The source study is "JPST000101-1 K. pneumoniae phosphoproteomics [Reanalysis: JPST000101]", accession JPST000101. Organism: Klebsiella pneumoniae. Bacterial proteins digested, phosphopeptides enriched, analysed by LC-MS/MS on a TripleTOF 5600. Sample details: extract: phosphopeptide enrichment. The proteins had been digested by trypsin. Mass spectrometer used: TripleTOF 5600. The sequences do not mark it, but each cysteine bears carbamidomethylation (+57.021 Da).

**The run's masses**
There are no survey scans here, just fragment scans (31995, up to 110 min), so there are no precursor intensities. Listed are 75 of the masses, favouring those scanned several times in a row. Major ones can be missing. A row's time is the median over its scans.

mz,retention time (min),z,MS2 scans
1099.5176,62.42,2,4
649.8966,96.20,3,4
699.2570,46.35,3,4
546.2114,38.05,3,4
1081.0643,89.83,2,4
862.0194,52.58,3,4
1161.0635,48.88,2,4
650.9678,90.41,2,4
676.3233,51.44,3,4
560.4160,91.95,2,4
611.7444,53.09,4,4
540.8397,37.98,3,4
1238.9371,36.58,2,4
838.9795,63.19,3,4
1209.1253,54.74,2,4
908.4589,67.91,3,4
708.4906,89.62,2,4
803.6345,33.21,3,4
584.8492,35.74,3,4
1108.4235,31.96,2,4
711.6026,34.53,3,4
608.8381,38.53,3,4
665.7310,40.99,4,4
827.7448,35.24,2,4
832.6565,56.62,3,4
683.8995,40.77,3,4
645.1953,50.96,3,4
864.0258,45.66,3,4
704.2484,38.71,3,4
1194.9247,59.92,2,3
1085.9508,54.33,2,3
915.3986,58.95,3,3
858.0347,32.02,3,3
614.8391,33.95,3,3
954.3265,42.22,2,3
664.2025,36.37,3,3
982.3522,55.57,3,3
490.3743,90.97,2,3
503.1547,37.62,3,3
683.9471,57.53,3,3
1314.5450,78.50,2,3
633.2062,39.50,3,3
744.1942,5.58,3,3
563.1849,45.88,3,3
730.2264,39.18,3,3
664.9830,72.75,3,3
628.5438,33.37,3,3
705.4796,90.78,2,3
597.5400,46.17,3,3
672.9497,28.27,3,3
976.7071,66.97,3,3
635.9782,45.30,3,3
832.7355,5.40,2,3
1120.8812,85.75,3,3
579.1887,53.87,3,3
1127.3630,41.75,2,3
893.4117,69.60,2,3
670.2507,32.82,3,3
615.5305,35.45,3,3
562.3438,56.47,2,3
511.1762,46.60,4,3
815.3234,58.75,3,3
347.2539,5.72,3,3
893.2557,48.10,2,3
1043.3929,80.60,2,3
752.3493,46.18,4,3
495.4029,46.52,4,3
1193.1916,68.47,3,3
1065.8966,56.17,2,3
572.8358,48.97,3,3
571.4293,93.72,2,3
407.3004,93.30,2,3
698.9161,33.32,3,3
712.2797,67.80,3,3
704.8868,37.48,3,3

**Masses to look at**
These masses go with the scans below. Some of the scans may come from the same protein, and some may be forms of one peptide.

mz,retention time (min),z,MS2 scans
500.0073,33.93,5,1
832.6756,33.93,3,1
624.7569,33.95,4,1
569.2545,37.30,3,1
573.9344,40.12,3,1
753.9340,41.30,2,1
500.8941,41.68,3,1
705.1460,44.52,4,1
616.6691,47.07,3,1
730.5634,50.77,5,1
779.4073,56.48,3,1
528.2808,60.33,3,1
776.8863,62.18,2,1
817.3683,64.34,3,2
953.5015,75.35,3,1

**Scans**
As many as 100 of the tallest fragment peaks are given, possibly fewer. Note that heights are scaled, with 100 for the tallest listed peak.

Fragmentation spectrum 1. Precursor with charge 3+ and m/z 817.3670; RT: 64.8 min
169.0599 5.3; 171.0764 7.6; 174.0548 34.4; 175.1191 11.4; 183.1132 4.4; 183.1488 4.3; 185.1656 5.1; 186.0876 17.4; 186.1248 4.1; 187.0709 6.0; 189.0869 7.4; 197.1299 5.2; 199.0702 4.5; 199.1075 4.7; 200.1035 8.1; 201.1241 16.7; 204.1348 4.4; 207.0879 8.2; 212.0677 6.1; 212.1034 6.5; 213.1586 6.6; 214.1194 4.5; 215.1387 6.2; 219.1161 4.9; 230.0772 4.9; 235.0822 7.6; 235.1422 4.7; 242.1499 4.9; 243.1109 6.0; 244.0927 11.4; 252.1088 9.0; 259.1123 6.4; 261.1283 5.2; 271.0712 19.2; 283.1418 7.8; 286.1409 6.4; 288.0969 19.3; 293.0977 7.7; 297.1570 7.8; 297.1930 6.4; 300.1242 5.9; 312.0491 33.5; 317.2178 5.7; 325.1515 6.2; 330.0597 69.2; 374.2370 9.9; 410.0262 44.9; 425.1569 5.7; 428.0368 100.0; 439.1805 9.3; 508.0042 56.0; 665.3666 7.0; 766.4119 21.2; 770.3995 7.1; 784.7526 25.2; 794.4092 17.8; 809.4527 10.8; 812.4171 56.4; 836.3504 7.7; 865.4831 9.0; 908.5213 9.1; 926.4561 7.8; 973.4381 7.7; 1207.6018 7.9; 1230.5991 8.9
Peak assignments:
m/z 317.22: y3 +AVK
m/z 665.37: y6 +ANY
m/z 766.41: y7 +T
m/z 865.48: y8 +V
m/z 187.07: b2 +N(deam)A
m/z 244.09: b3 +G
m/z 836.35: b9
m/z 169.06: b2-H2O
Potential peptides:
1) N(deam)AGYTVDGGM(ox)AEECIVTANYAVK | 0.30
2) NAGYTVDGGM(ox)AEECIVTANYAVK picked at isotope +1 | 0.10
A deamidated peptide is hard to tell from a heavier isotope of the unmodified one.

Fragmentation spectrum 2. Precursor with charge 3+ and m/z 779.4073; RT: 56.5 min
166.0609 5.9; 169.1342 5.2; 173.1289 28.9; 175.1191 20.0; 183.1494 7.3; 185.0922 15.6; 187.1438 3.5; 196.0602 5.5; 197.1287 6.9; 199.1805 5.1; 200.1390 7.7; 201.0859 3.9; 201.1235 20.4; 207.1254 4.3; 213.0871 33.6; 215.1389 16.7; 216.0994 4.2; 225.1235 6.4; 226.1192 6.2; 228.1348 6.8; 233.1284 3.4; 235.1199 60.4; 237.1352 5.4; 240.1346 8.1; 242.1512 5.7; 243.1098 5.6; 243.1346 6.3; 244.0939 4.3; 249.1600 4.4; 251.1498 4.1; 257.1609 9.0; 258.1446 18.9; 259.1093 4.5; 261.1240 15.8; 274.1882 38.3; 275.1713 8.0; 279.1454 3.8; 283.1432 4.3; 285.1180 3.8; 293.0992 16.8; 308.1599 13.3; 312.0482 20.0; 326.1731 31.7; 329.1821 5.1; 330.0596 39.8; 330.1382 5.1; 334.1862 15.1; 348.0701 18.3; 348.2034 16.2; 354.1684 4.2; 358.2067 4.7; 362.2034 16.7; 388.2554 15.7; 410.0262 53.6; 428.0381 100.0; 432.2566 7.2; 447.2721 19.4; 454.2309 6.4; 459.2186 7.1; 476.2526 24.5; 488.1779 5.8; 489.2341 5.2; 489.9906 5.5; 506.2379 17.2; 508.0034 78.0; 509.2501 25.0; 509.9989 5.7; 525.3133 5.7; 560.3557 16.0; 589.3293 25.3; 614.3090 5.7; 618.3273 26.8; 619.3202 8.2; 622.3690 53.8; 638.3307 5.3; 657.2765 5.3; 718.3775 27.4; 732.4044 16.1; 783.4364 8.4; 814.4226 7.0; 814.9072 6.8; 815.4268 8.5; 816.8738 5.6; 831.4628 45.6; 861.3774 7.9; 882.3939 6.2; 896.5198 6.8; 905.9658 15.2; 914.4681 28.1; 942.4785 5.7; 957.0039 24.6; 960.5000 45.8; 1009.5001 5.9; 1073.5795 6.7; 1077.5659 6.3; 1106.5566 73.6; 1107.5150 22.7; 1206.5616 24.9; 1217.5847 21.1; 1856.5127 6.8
Peak assignments:
m/z 275.17: y2 +QK
m/z 362.20: y3 +S
m/z 476.25: y4 +N
m/z 589.33: y5 +L
m/z 718.38: y6 +E
m/z 831.46: y7 +L
m/z 960.50: y8 +E
m/z 1073.58: y9 +I
m/z 506.24: b5
m/z 619.32: b6 +L
m/z 732.40: b7 +L
m/z 257.16: y2-H2O
m/z 258.14: y2-NH3
m/z 459.22: y4-NH3
m/z 814.42: y7-NH3
m/z 942.48: y8-H2O
m/z 614.31: y11-NH3^2
m/z 957.00: y18-NH3^2
Potential peptides:
1) GDPHVLLTTSAGNIELELNSQK | 0.99

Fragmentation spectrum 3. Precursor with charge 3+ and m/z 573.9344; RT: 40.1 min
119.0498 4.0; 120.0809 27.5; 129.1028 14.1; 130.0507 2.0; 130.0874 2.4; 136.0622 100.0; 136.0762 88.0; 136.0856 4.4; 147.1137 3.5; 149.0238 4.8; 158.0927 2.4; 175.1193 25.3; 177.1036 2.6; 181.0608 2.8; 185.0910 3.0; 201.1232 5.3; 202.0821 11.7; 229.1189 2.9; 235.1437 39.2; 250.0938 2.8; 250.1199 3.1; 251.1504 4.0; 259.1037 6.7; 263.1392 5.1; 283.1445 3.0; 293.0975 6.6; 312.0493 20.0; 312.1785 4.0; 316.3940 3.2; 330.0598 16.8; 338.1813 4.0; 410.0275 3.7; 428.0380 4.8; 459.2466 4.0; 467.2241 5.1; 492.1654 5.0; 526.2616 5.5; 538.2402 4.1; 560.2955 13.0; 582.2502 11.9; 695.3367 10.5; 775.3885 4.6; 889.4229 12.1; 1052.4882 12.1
Peak assignments:
m/z 175.12: y1 +R
m/z 312.18: y2 +H
m/z 459.25: y3 +F
m/z 560.30: y4 +T
m/z 775.39: y6 +NT
m/z 889.42: y7 +N
m/z 1052.49: y8 +Y
m/z 263.14: b2 +YV
m/z 158.09: y1-NH3
m/z 235.14: a2
m/z 202.08: int. NS
m/z 259.10: int. NSG
m/z 120.08: immonium F
m/z 136.08: immonium Y
Potential peptides:
1) YVNSGFYNNTTFHR | 0.99

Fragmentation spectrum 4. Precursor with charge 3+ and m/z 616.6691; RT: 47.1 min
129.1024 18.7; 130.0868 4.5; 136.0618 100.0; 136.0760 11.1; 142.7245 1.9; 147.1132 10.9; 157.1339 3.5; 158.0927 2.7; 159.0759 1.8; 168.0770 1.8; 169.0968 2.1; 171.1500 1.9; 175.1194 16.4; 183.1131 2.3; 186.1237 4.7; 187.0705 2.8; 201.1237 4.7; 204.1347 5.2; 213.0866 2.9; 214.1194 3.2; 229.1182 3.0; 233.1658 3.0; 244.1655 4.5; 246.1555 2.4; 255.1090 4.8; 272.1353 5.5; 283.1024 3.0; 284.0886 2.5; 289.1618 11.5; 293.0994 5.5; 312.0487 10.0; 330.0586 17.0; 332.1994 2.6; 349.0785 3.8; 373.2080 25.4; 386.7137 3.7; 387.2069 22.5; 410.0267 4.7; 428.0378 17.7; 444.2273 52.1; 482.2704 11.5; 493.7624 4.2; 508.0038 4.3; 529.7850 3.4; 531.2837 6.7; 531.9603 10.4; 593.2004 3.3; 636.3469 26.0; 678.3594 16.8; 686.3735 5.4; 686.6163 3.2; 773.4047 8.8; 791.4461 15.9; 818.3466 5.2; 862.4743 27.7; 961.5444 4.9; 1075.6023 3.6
Peak assignments:
m/z 175.12: y1 +R
m/z 289.16: y2 +N
m/z 531.28: y4 +IE
m/z 678.36: y5 +F
m/z 791.45: y6 +L
m/z 862.47: y7 +A
m/z 961.54: y8 +V
m/z 1075.60: y9 +N
m/z 272.14: b2 +DR
m/z 482.27: b4 +PL
m/z 636.35: b6 +PG
m/z 773.40: b7 +H
m/z 387.21: b7^2
m/z 444.23: b8^2 +N
m/z 493.76: b9^2 +V
m/z 158.09: y1-NH3
m/z 529.79: y9-NH3^2
m/z 255.11: b2-NH3
m/z 186.12: int. NV-CO
m/z 214.12: int. NV
m/z 332.20: int. ALF
Potential peptides:
1) DRPLPGHNVALFIENR | 0.99

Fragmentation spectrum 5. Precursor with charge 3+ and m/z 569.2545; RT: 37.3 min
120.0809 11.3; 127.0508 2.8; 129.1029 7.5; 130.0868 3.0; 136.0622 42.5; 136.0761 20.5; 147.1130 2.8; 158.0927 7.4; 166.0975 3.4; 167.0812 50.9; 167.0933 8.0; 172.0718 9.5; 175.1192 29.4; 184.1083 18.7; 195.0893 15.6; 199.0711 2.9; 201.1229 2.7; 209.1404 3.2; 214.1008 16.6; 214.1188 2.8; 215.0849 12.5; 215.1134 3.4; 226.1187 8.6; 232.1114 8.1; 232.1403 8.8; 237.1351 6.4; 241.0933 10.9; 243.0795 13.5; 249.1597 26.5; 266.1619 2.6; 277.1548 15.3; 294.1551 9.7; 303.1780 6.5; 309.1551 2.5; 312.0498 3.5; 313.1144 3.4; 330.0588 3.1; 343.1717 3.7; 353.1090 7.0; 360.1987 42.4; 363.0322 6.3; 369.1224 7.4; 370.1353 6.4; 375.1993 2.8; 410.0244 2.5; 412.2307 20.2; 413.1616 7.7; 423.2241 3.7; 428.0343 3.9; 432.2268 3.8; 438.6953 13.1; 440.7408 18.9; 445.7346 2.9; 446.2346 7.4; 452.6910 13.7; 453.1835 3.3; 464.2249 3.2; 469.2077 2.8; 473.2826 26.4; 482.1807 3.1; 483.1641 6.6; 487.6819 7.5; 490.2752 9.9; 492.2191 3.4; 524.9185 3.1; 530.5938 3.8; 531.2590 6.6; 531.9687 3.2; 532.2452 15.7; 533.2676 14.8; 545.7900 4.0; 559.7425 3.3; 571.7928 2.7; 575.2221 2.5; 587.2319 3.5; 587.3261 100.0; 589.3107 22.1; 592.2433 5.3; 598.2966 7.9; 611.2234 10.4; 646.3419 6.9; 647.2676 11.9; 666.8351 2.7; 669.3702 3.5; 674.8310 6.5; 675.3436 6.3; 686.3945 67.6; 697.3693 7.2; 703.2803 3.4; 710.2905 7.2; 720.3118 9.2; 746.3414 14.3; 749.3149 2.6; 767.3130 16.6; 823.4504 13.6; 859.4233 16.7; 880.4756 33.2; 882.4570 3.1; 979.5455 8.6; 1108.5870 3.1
Peak assignments:
m/z 175.12: y1 +R
m/z 232.14: y2 +G
m/z 303.18: y3 +A
m/z 360.20: y4 +G
m/z 473.28: y5 +L
m/z 587.33: y6 +N
m/z 686.39: y7 +V
m/z 823.45: y8 +H
m/z 412.23: y8^2
m/z 880.48: y9 +G
m/z 440.74: y9^2
m/z 979.55: y10 +V
m/z 490.28: y10^2
m/z 1108.59: y11 +E
m/z 158.09: y1-NH3
m/z 215.11: y2-NH3
m/z 343.17: y4-NH3
m/z 669.37: y7-NH3
m/z 432.23: y9-NH3^2
m/z 545.79: y11-H2O^2
m/z 589.31: y12-H3PO4^2
m/z 243.08: b2-NH3
m/z 413.16: b4-H2O
m/z 232.11: a2
m/z 167.09: int. GH-CO
m/z 172.07: int. GN
m/z 195.09: int. GH
m/z 209.14: int. HV-CO
m/z 214.12: int. VN
m/z 237.14: int. HV
m/z 294.16: int. VGH
Potential peptides:
1) QMGNS(ph)EVGHVNLGAGR | 0.99

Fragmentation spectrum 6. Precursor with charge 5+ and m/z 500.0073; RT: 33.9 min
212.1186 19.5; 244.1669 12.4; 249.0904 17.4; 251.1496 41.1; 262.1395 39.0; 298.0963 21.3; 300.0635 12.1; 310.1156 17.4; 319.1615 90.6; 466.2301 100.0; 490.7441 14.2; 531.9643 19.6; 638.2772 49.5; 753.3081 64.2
Peak assignments:
m/z 262.14: y2 +DK
m/z 319.16: y3 +G
m/z 466.23: y4 +F
m/z 638.28: y6 +GD
m/z 753.31: y7 +N(deam)
m/z 490.74: y9^2 +VK
m/z 249.09: a2
m/z 251.15: int. LH
m/z 298.10: int. CH
Potential peptides:
1) M(ox)ECCGVCHTDLHVKN(deam)GDFGDK | 0.80

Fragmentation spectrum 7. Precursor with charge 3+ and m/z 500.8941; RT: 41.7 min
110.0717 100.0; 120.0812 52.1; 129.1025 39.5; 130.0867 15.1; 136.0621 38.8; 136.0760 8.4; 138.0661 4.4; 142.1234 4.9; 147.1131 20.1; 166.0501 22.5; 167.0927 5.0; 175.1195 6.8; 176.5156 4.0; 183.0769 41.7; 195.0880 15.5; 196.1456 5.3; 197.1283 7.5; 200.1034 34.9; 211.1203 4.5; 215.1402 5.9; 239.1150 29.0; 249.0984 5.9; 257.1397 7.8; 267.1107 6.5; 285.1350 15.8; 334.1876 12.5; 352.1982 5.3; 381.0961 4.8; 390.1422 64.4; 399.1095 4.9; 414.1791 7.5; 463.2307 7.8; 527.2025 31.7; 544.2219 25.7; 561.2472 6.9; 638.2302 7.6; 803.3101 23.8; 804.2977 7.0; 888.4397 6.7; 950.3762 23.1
Peak assignments:
m/z 147.11: y1 +K
m/z 390.14: y2 +Y(ph)
m/z 527.20: y3 +H
m/z 803.31: y5 +FE
m/z 950.38: y6 +F
m/z 544.22: y7^2 +H
m/z 200.10: b2 +AQ
m/z 129.10: y1-H2O
m/z 130.09: y1-NH3
m/z 638.23: y4-H2O
m/z 183.08: b2-NH3
m/z 197.13: int. IT-H2O
m/z 211.12: int. TH-CO
m/z 215.14: int. IT
m/z 239.12: int. TH
m/z 249.10: int. EH-H2O
m/z 257.14: int. HF-CO
m/z 267.11: int. EH
m/z 285.14: int. HF
m/z 334.19: int. ITH-H2O
m/z 352.20: int. ITH
m/z 381.10: int. HY(ph)
m/z 414.18: int. FEH
m/z 561.25: int. HFFE
m/z 110.07: immonium H
m/z 120.08: immonium F
m/z 136.08: immonium Y
Potential peptides:
1) AQITHFFEHY(ph)K | 0.99

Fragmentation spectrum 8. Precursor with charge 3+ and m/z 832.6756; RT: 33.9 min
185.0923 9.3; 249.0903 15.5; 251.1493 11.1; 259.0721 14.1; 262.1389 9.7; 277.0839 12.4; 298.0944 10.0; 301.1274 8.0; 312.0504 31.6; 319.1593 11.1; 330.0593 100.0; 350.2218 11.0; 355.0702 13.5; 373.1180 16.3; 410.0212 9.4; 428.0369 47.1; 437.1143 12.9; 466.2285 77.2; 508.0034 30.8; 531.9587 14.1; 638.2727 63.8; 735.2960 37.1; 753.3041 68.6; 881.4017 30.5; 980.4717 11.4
Peak assignments:
m/z 262.14: y2 +DK
m/z 319.16: y3 +G
m/z 466.23: y4 +F
m/z 638.27: y6 +GD
m/z 753.30: y7 +N(deam)
m/z 881.40: y8 +K
m/z 980.47: y9 +V
m/z 277.08: b2 +M(ox)E
m/z 437.11: b3 +C
m/z 735.30: y7-H2O
m/z 259.07: b2-H2O
m/z 373.12: b3-CH4SO
m/z 249.09: a2
m/z 251.15: int. LH
m/z 298.09: int. CH
Potential peptides:
1) M(ox)ECCGVCHTDLHVKN(deam)GDFGDK | 0.90

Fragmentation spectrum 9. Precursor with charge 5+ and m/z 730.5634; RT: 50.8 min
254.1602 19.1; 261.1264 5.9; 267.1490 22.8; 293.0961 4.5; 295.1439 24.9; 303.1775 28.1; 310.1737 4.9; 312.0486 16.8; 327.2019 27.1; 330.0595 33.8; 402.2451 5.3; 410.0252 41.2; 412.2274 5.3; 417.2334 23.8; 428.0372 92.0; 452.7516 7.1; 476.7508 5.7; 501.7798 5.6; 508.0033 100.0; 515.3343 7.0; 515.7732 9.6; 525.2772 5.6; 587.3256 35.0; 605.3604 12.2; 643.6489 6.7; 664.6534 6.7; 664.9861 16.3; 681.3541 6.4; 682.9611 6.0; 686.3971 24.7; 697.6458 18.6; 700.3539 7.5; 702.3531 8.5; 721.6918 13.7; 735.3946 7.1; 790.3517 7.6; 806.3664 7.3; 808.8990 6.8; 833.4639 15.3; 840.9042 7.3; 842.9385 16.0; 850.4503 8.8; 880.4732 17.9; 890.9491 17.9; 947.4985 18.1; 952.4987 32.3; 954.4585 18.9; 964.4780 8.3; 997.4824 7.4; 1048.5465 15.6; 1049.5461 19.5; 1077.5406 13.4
Against scan 5, the neutral mass is about 1943.04 Da heavier. Shared peaks include that scan's y3, y6, y7, y8^2 and y9.
Peak assignments:
m/z 303.18: y3 +AGR
m/z 587.33: y6 +NLG
m/z 686.40: y7 +V
m/z 412.23: y8^2 +H
m/z 880.47: y9 +G
m/z 254.16: b2 +RP
m/z 605.36: b5 +HTL
m/z 833.46: b7 +ID
m/z 417.23: b7^2
m/z 452.75: b8^2 +A
m/z 515.77: b10-H3PO4^2
m/z 327.20: int. VNL
Potential peptides:
1) RPHTLIDAS(ph)GLEVGLPDRQM(ox)GNSEVGHVNLGAGR | 0.55
2) RPHTLIDASGLEVGLPDRQM(ox)GNS(ph)EVGHVNLGAGR | 0.30
These differ only in where the modification sits.

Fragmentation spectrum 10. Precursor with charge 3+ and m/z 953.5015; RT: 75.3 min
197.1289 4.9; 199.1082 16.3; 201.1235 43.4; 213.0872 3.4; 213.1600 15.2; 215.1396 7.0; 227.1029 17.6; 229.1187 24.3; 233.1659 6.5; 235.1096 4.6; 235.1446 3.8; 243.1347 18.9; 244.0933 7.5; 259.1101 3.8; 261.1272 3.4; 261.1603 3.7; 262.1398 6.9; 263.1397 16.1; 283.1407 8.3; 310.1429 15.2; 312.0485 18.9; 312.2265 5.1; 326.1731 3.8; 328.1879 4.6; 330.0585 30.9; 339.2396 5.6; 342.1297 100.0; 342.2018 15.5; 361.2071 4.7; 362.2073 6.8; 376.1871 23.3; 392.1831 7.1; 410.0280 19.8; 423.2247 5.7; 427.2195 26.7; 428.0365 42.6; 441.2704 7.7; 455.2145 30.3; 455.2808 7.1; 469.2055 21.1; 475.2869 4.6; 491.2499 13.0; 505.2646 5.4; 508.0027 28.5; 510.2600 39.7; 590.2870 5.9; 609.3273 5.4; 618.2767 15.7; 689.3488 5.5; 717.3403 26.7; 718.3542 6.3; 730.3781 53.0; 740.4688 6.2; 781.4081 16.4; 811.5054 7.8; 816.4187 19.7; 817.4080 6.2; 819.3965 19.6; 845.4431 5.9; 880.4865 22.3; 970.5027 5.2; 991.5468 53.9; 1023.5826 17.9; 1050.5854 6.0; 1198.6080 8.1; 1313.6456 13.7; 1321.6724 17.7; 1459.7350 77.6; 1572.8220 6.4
Peak assignments:
m/z 262.14: y2 +DK
m/z 361.21: y3 +V
m/z 781.41: y6 +KYE
m/z 991.55: y8 +PI
m/z 1459.74: y13
m/z 730.38: y13^2
m/z 1572.82: y14 +I
m/z 229.12: b2 +DL
m/z 326.17: b3 +P
m/z 455.21: b4 +E
m/z 201.12: a2
m/z 427.22: a4
m/z 283.14: int. PAN
m/z 312.23: int. VVI
m/z 339.24: int. PIK
m/z 342.13: int. PED
m/z 342.20: int. VIE
m/z 362.21: int. YVV
m/z 392.18: int. DIY
m/z 441.27: int. VVIE
m/z 469.21: int. PANAD
m/z 491.25: int. DIYV
m/z 618.28: int. PEDIY
Potential peptides:
1) DLPEDIYVVIEIPANADPIKYEVDK | 0.90

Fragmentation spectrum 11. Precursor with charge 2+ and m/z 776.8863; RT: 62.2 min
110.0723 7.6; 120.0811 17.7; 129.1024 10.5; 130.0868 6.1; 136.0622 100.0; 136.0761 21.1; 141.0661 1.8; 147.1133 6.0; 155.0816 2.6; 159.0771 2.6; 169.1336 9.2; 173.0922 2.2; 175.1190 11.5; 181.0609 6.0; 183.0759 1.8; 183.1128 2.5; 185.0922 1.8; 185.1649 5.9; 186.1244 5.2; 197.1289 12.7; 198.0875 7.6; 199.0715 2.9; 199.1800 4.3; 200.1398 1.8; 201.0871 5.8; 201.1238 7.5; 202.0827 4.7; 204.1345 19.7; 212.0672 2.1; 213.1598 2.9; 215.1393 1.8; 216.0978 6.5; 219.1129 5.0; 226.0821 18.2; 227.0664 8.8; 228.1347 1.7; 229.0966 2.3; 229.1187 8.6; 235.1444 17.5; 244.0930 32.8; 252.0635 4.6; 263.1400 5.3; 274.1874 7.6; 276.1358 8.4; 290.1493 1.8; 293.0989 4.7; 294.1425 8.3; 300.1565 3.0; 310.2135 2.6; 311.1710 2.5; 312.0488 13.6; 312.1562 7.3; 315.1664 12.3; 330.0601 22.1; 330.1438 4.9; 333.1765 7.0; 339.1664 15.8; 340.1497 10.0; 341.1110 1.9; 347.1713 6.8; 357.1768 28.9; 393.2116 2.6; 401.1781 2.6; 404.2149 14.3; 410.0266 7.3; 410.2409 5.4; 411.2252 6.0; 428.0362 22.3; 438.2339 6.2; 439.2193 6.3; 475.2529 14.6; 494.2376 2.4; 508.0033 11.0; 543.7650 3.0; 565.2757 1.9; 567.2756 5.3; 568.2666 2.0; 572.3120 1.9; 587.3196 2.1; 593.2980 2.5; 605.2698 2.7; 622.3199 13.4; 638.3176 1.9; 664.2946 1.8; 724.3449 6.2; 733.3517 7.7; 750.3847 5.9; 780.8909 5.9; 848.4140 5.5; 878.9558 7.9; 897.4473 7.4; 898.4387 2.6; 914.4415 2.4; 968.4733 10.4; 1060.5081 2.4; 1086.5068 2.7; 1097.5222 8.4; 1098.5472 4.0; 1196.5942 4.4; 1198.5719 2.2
Peak assignments:
m/z 147.11: y1 +K
m/z 204.13: y2 +G
m/z 333.18: y3 +E
m/z 404.21: y4 +A
m/z 475.25: y5 +A
m/z 622.32: y6 +F
m/z 750.38: y7 +Q
m/z 897.45: y8 +F
m/z 1097.52: y10 +EA
m/z 1196.59: y11 +V
m/z 244.09: b2 +QD
m/z 357.18: b3 +L
m/z 129.10: y1-H2O
m/z 130.09: y1-NH3
m/z 186.12: y2-H2O
m/z 315.17: y3-H2O
m/z 733.35: y7-NH3
m/z 226.08: b2-H2O
m/z 227.07: b2-NH3
m/z 339.17: b3-H2O
m/z 340.15: b3-NH3
m/z 438.23: b4-H2O
m/z 439.22: b4-NH3
m/z 567.28: b5-H2O
m/z 568.27: b5-NH3
m/z 638.32: b6-H2O
m/z 1060.51: b9-H2O
m/z 216.10: a2
m/z 290.15: int. FAA
m/z 300.16: int. VEA
m/z 347.17: int. AFQ
m/z 494.24: int. AFQF
m/z 120.08: immonium F
Potential peptides:
1) QDLVEAFQFAAEGK | 0.99

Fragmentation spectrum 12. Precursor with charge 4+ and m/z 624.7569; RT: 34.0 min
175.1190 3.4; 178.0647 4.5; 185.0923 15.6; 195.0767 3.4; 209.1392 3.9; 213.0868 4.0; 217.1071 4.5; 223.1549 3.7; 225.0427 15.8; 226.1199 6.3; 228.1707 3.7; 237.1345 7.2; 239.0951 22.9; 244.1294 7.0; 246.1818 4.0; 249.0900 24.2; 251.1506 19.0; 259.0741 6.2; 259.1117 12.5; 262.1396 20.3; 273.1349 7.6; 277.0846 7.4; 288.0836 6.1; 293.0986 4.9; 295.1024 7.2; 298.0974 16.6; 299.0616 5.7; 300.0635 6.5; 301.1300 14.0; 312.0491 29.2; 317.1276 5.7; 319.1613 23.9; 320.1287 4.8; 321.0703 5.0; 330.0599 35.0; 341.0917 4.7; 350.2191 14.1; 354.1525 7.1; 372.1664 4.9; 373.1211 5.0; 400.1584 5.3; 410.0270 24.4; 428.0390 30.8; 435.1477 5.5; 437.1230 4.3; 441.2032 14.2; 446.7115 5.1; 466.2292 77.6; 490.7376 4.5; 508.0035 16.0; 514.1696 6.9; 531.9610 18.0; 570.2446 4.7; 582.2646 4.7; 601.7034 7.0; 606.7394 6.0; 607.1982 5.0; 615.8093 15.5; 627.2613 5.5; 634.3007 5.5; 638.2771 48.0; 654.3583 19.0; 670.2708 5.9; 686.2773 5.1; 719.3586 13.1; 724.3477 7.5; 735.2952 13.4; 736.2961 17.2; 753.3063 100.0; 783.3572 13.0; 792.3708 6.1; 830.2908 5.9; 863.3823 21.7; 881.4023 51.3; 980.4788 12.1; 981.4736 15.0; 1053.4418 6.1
Same neutral mass as scan 8, at another charge and at about the same time. Recurring here: scan 8's b2, y2, y3, y4, y6, y7 and y8.
Peak assignments:
m/z 262.14: y2 +DK
m/z 319.16: y3 +G
m/z 466.23: y4 +F
m/z 638.28: y6 +GD
m/z 753.31: y7 +N(deam)
m/z 881.40: y8 +K
m/z 441.20: y8^2
m/z 490.74: y9^2 +V
m/z 615.81: y11^2 +LH
m/z 792.37: y14^2 +HTD
m/z 277.08: b2 +M(ox)E
m/z 244.13: y2-H2O
m/z 735.30: y7-H2O
m/z 863.38: y8-H2O
m/z 213.09: b2-CH4SO
m/z 259.07: b2-H2O
m/z 249.09: a2
m/z 209.14: int. HV-CO
m/z 223.15: int. LH-CO
m/z 228.17: int. VK
m/z 237.13: int. HV
m/z 251.15: int. LH
m/z 288.08: int. N(deam)GD
m/z 298.10: int. CH
m/z 317.13: int. CGV
m/z 321.07: int. CC
m/z 350.22: int. LHV
m/z 435.15: int. N(deam)GDF
m/z 514.17: int. CHTD
Potential peptides:
1) M(ox)ECCGVCHTDLHVKN(deam)GDFGDK | 0.99

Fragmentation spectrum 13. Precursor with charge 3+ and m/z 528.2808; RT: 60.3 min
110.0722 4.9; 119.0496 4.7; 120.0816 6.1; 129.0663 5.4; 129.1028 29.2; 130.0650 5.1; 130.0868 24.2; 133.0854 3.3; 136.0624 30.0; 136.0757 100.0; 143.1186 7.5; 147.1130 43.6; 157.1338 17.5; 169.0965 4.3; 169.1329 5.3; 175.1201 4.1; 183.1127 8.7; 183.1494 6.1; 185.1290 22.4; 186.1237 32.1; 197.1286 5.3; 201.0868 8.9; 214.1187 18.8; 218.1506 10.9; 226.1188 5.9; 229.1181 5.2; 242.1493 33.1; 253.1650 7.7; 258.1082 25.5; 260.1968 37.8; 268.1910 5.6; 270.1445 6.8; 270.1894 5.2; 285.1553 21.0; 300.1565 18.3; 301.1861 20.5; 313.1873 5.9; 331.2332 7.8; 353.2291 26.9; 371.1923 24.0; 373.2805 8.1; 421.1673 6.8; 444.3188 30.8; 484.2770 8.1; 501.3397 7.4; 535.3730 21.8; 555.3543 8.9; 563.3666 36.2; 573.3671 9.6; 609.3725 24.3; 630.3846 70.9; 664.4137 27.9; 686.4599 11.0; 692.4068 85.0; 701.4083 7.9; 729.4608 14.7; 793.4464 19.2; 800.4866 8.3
Peak assignments:
m/z 147.11: y1 +K
m/z 260.20: y2 +L
m/z 373.28: y3 +L
m/z 444.32: y4 +A
m/z 573.37: y5 +E
m/z 630.38: y6 +G
m/z 793.45: y7 +Y
m/z 701.41: y12^2
m/z 129.10: y1-H2O
m/z 130.09: y1-NH3
m/z 555.35: y5-H2O
m/z 197.13: b2-H3PO4
m/z 353.23: b3-H3PO4
m/z 563.37: b5-H3PO4
m/z 692.41: b6-H3PO4
m/z 157.13: int. AL-CO
m/z 185.13: int. AL
m/z 201.09: int. EA
m/z 258.11: int. GEA
m/z 371.19: int. GEAL
m/z 136.08: immonium Y
Potential peptides:
1) T(ph)LRPLEYGEALLK | 0.99
Apparently also in the isolation window: NVALEEQAVEAVLAK, 3+, precursor 528.63. Ions: b2 214.12, y2 218.15, b3 285.16, y3 331.23, y5 501.34, y8 800.49

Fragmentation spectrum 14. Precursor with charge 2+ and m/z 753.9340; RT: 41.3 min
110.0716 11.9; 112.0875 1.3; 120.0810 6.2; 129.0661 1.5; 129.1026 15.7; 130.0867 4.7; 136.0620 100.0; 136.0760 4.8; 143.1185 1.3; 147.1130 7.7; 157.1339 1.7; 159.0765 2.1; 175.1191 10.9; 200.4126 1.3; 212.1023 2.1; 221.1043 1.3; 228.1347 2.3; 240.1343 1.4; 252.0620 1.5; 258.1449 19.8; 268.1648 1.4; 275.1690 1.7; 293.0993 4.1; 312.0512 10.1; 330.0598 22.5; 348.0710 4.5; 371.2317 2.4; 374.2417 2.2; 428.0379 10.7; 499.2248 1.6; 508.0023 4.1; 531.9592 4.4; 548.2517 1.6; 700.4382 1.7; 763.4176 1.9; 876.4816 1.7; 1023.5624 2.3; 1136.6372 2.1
Peak assignments:
m/z 147.11: y1 +K
m/z 275.17: y2 +Q
m/z 374.24: y3 +V
m/z 700.44: y7
m/z 1023.56: y10 +GHE
m/z 1136.64: y11 +L
m/z 159.08: b2 +TG
m/z 258.14: b3 +V
m/z 371.23: b4 +I
m/z 129.10: y1-H2O
m/z 130.09: y1-NH3
m/z 240.13: b3-H2O
m/z 228.13: int. GIG
m/z 110.07: immonium H
Potential peptides:
1) TGVILGHEGIGVVQK | 0.99

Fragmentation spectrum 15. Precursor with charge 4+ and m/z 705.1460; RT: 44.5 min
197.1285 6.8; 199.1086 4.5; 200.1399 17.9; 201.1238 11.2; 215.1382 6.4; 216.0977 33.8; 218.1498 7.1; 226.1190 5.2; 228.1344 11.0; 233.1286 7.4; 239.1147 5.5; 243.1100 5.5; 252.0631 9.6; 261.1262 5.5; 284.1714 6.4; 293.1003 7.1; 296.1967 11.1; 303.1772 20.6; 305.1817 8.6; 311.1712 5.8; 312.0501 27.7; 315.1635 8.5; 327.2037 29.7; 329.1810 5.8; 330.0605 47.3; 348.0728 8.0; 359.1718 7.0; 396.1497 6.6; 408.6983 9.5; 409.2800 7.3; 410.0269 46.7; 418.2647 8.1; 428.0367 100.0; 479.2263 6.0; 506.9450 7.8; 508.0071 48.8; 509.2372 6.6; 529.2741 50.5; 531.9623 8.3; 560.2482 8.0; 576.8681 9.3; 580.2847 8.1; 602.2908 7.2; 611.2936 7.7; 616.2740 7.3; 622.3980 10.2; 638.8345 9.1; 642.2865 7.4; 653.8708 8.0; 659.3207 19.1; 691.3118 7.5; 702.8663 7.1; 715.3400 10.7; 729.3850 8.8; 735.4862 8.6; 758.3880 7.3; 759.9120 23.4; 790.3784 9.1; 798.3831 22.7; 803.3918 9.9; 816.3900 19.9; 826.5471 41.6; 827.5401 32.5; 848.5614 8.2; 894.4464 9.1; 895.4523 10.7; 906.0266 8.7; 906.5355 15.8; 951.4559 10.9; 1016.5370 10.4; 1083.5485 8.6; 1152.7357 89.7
Peak assignments:
m/z 218.15: y2 +AK
m/z 305.18: y3 +S
m/z 418.26: y4 +L
m/z 826.55: y8
m/z 1152.74: y11 +PTK
m/z 576.87: y11^2
m/z 906.03: y17^2
m/z 201.12: b2 +IS
m/z 329.18: b3 +Q
m/z 200.14: y2-H2O
m/z 311.17: b3-H2O
m/z 906.54: y17^2+i
Potential peptides:
1) ISQVQTHNVGPYQNVPTKPVVILSAK | 0.90

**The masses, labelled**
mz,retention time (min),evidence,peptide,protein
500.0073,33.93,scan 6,M(ox)ECCGVCHTDLHVKN(deam)GDFGDK (uncertain),"adhP, if the peptide is right"
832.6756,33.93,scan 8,M(ox)ECCGVCHTDLHVKN(deam)GDFGDK,adhP
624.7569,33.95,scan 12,M(ox)ECCGVCHTDLHVKN(deam)GDFGDK,adhP
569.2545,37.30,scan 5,QMGNS(ph)EVGHVNLGAGR,gpmM
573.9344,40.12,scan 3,YVNSGFYNNTTFHR,ppiA
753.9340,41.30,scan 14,TGVILGHEGIGVVQK,adhP
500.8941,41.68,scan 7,AQITHFFEHY(ph)K,Inorganic pyrophosphatase (A0A2G9LFY9)
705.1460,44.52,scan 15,ISQVQTHNVGPYQNVPTKPVVILSAK,ppiA
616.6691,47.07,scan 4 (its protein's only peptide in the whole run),DRPLPGHNVALFIENR,pqqB (rests on one peptide)
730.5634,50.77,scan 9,RPHTLIDAS(ph)GLEVGLPDRQM(ox)GNSEVGHVNLGAGR (site uncertain),gpmM
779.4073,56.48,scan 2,GDPHVLLTTSAGNIELELNSQK,ppiA
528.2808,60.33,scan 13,T(ph)LRPLEYGEALLK,adhP
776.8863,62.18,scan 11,QDLVEAFQFAAEGK,adhP
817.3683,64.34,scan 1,N(deam)AGYTVDGGM(ox)AEECIVTANYAVK (only a guess),"adhP, if the peptide is right"
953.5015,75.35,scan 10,DLPEDIYVVIEIPANADPIKYEVDK,Inorganic pyrophosphatase (A0A2G9LFY9)

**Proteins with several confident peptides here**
- Scans 2, 3 and 15: 3 peptides of Peptidyl-prolyl cis-trans isomerase (ppiA, A6TF02). These scans cover residues 26-47, 58-71 and 161-186 of its 189 residues.
- Scans 5 and 9: 2 peptides of 2,3-bisphosphoglycerate-independent phosphoglycerate mutase (gpmM, A0AAW8AF86). These scans cover residues 42-75 of its 514 residues.
- Scans 7 and 10: 2 peptides of Inorganic pyrophosphatase (ppa_2, A0A2G9LFY9). These scans cover residues 11-35 and 133-143 of its 176 residues.
- Scans 8, 11, 12, 13 and 14: 4 peptides of alcohol dehydrogenase (adhP, A0AB74QTG7). These scans cover residues 18-66 and 288-301 of its 336 residues. Scans 1 and 6 may belong here too.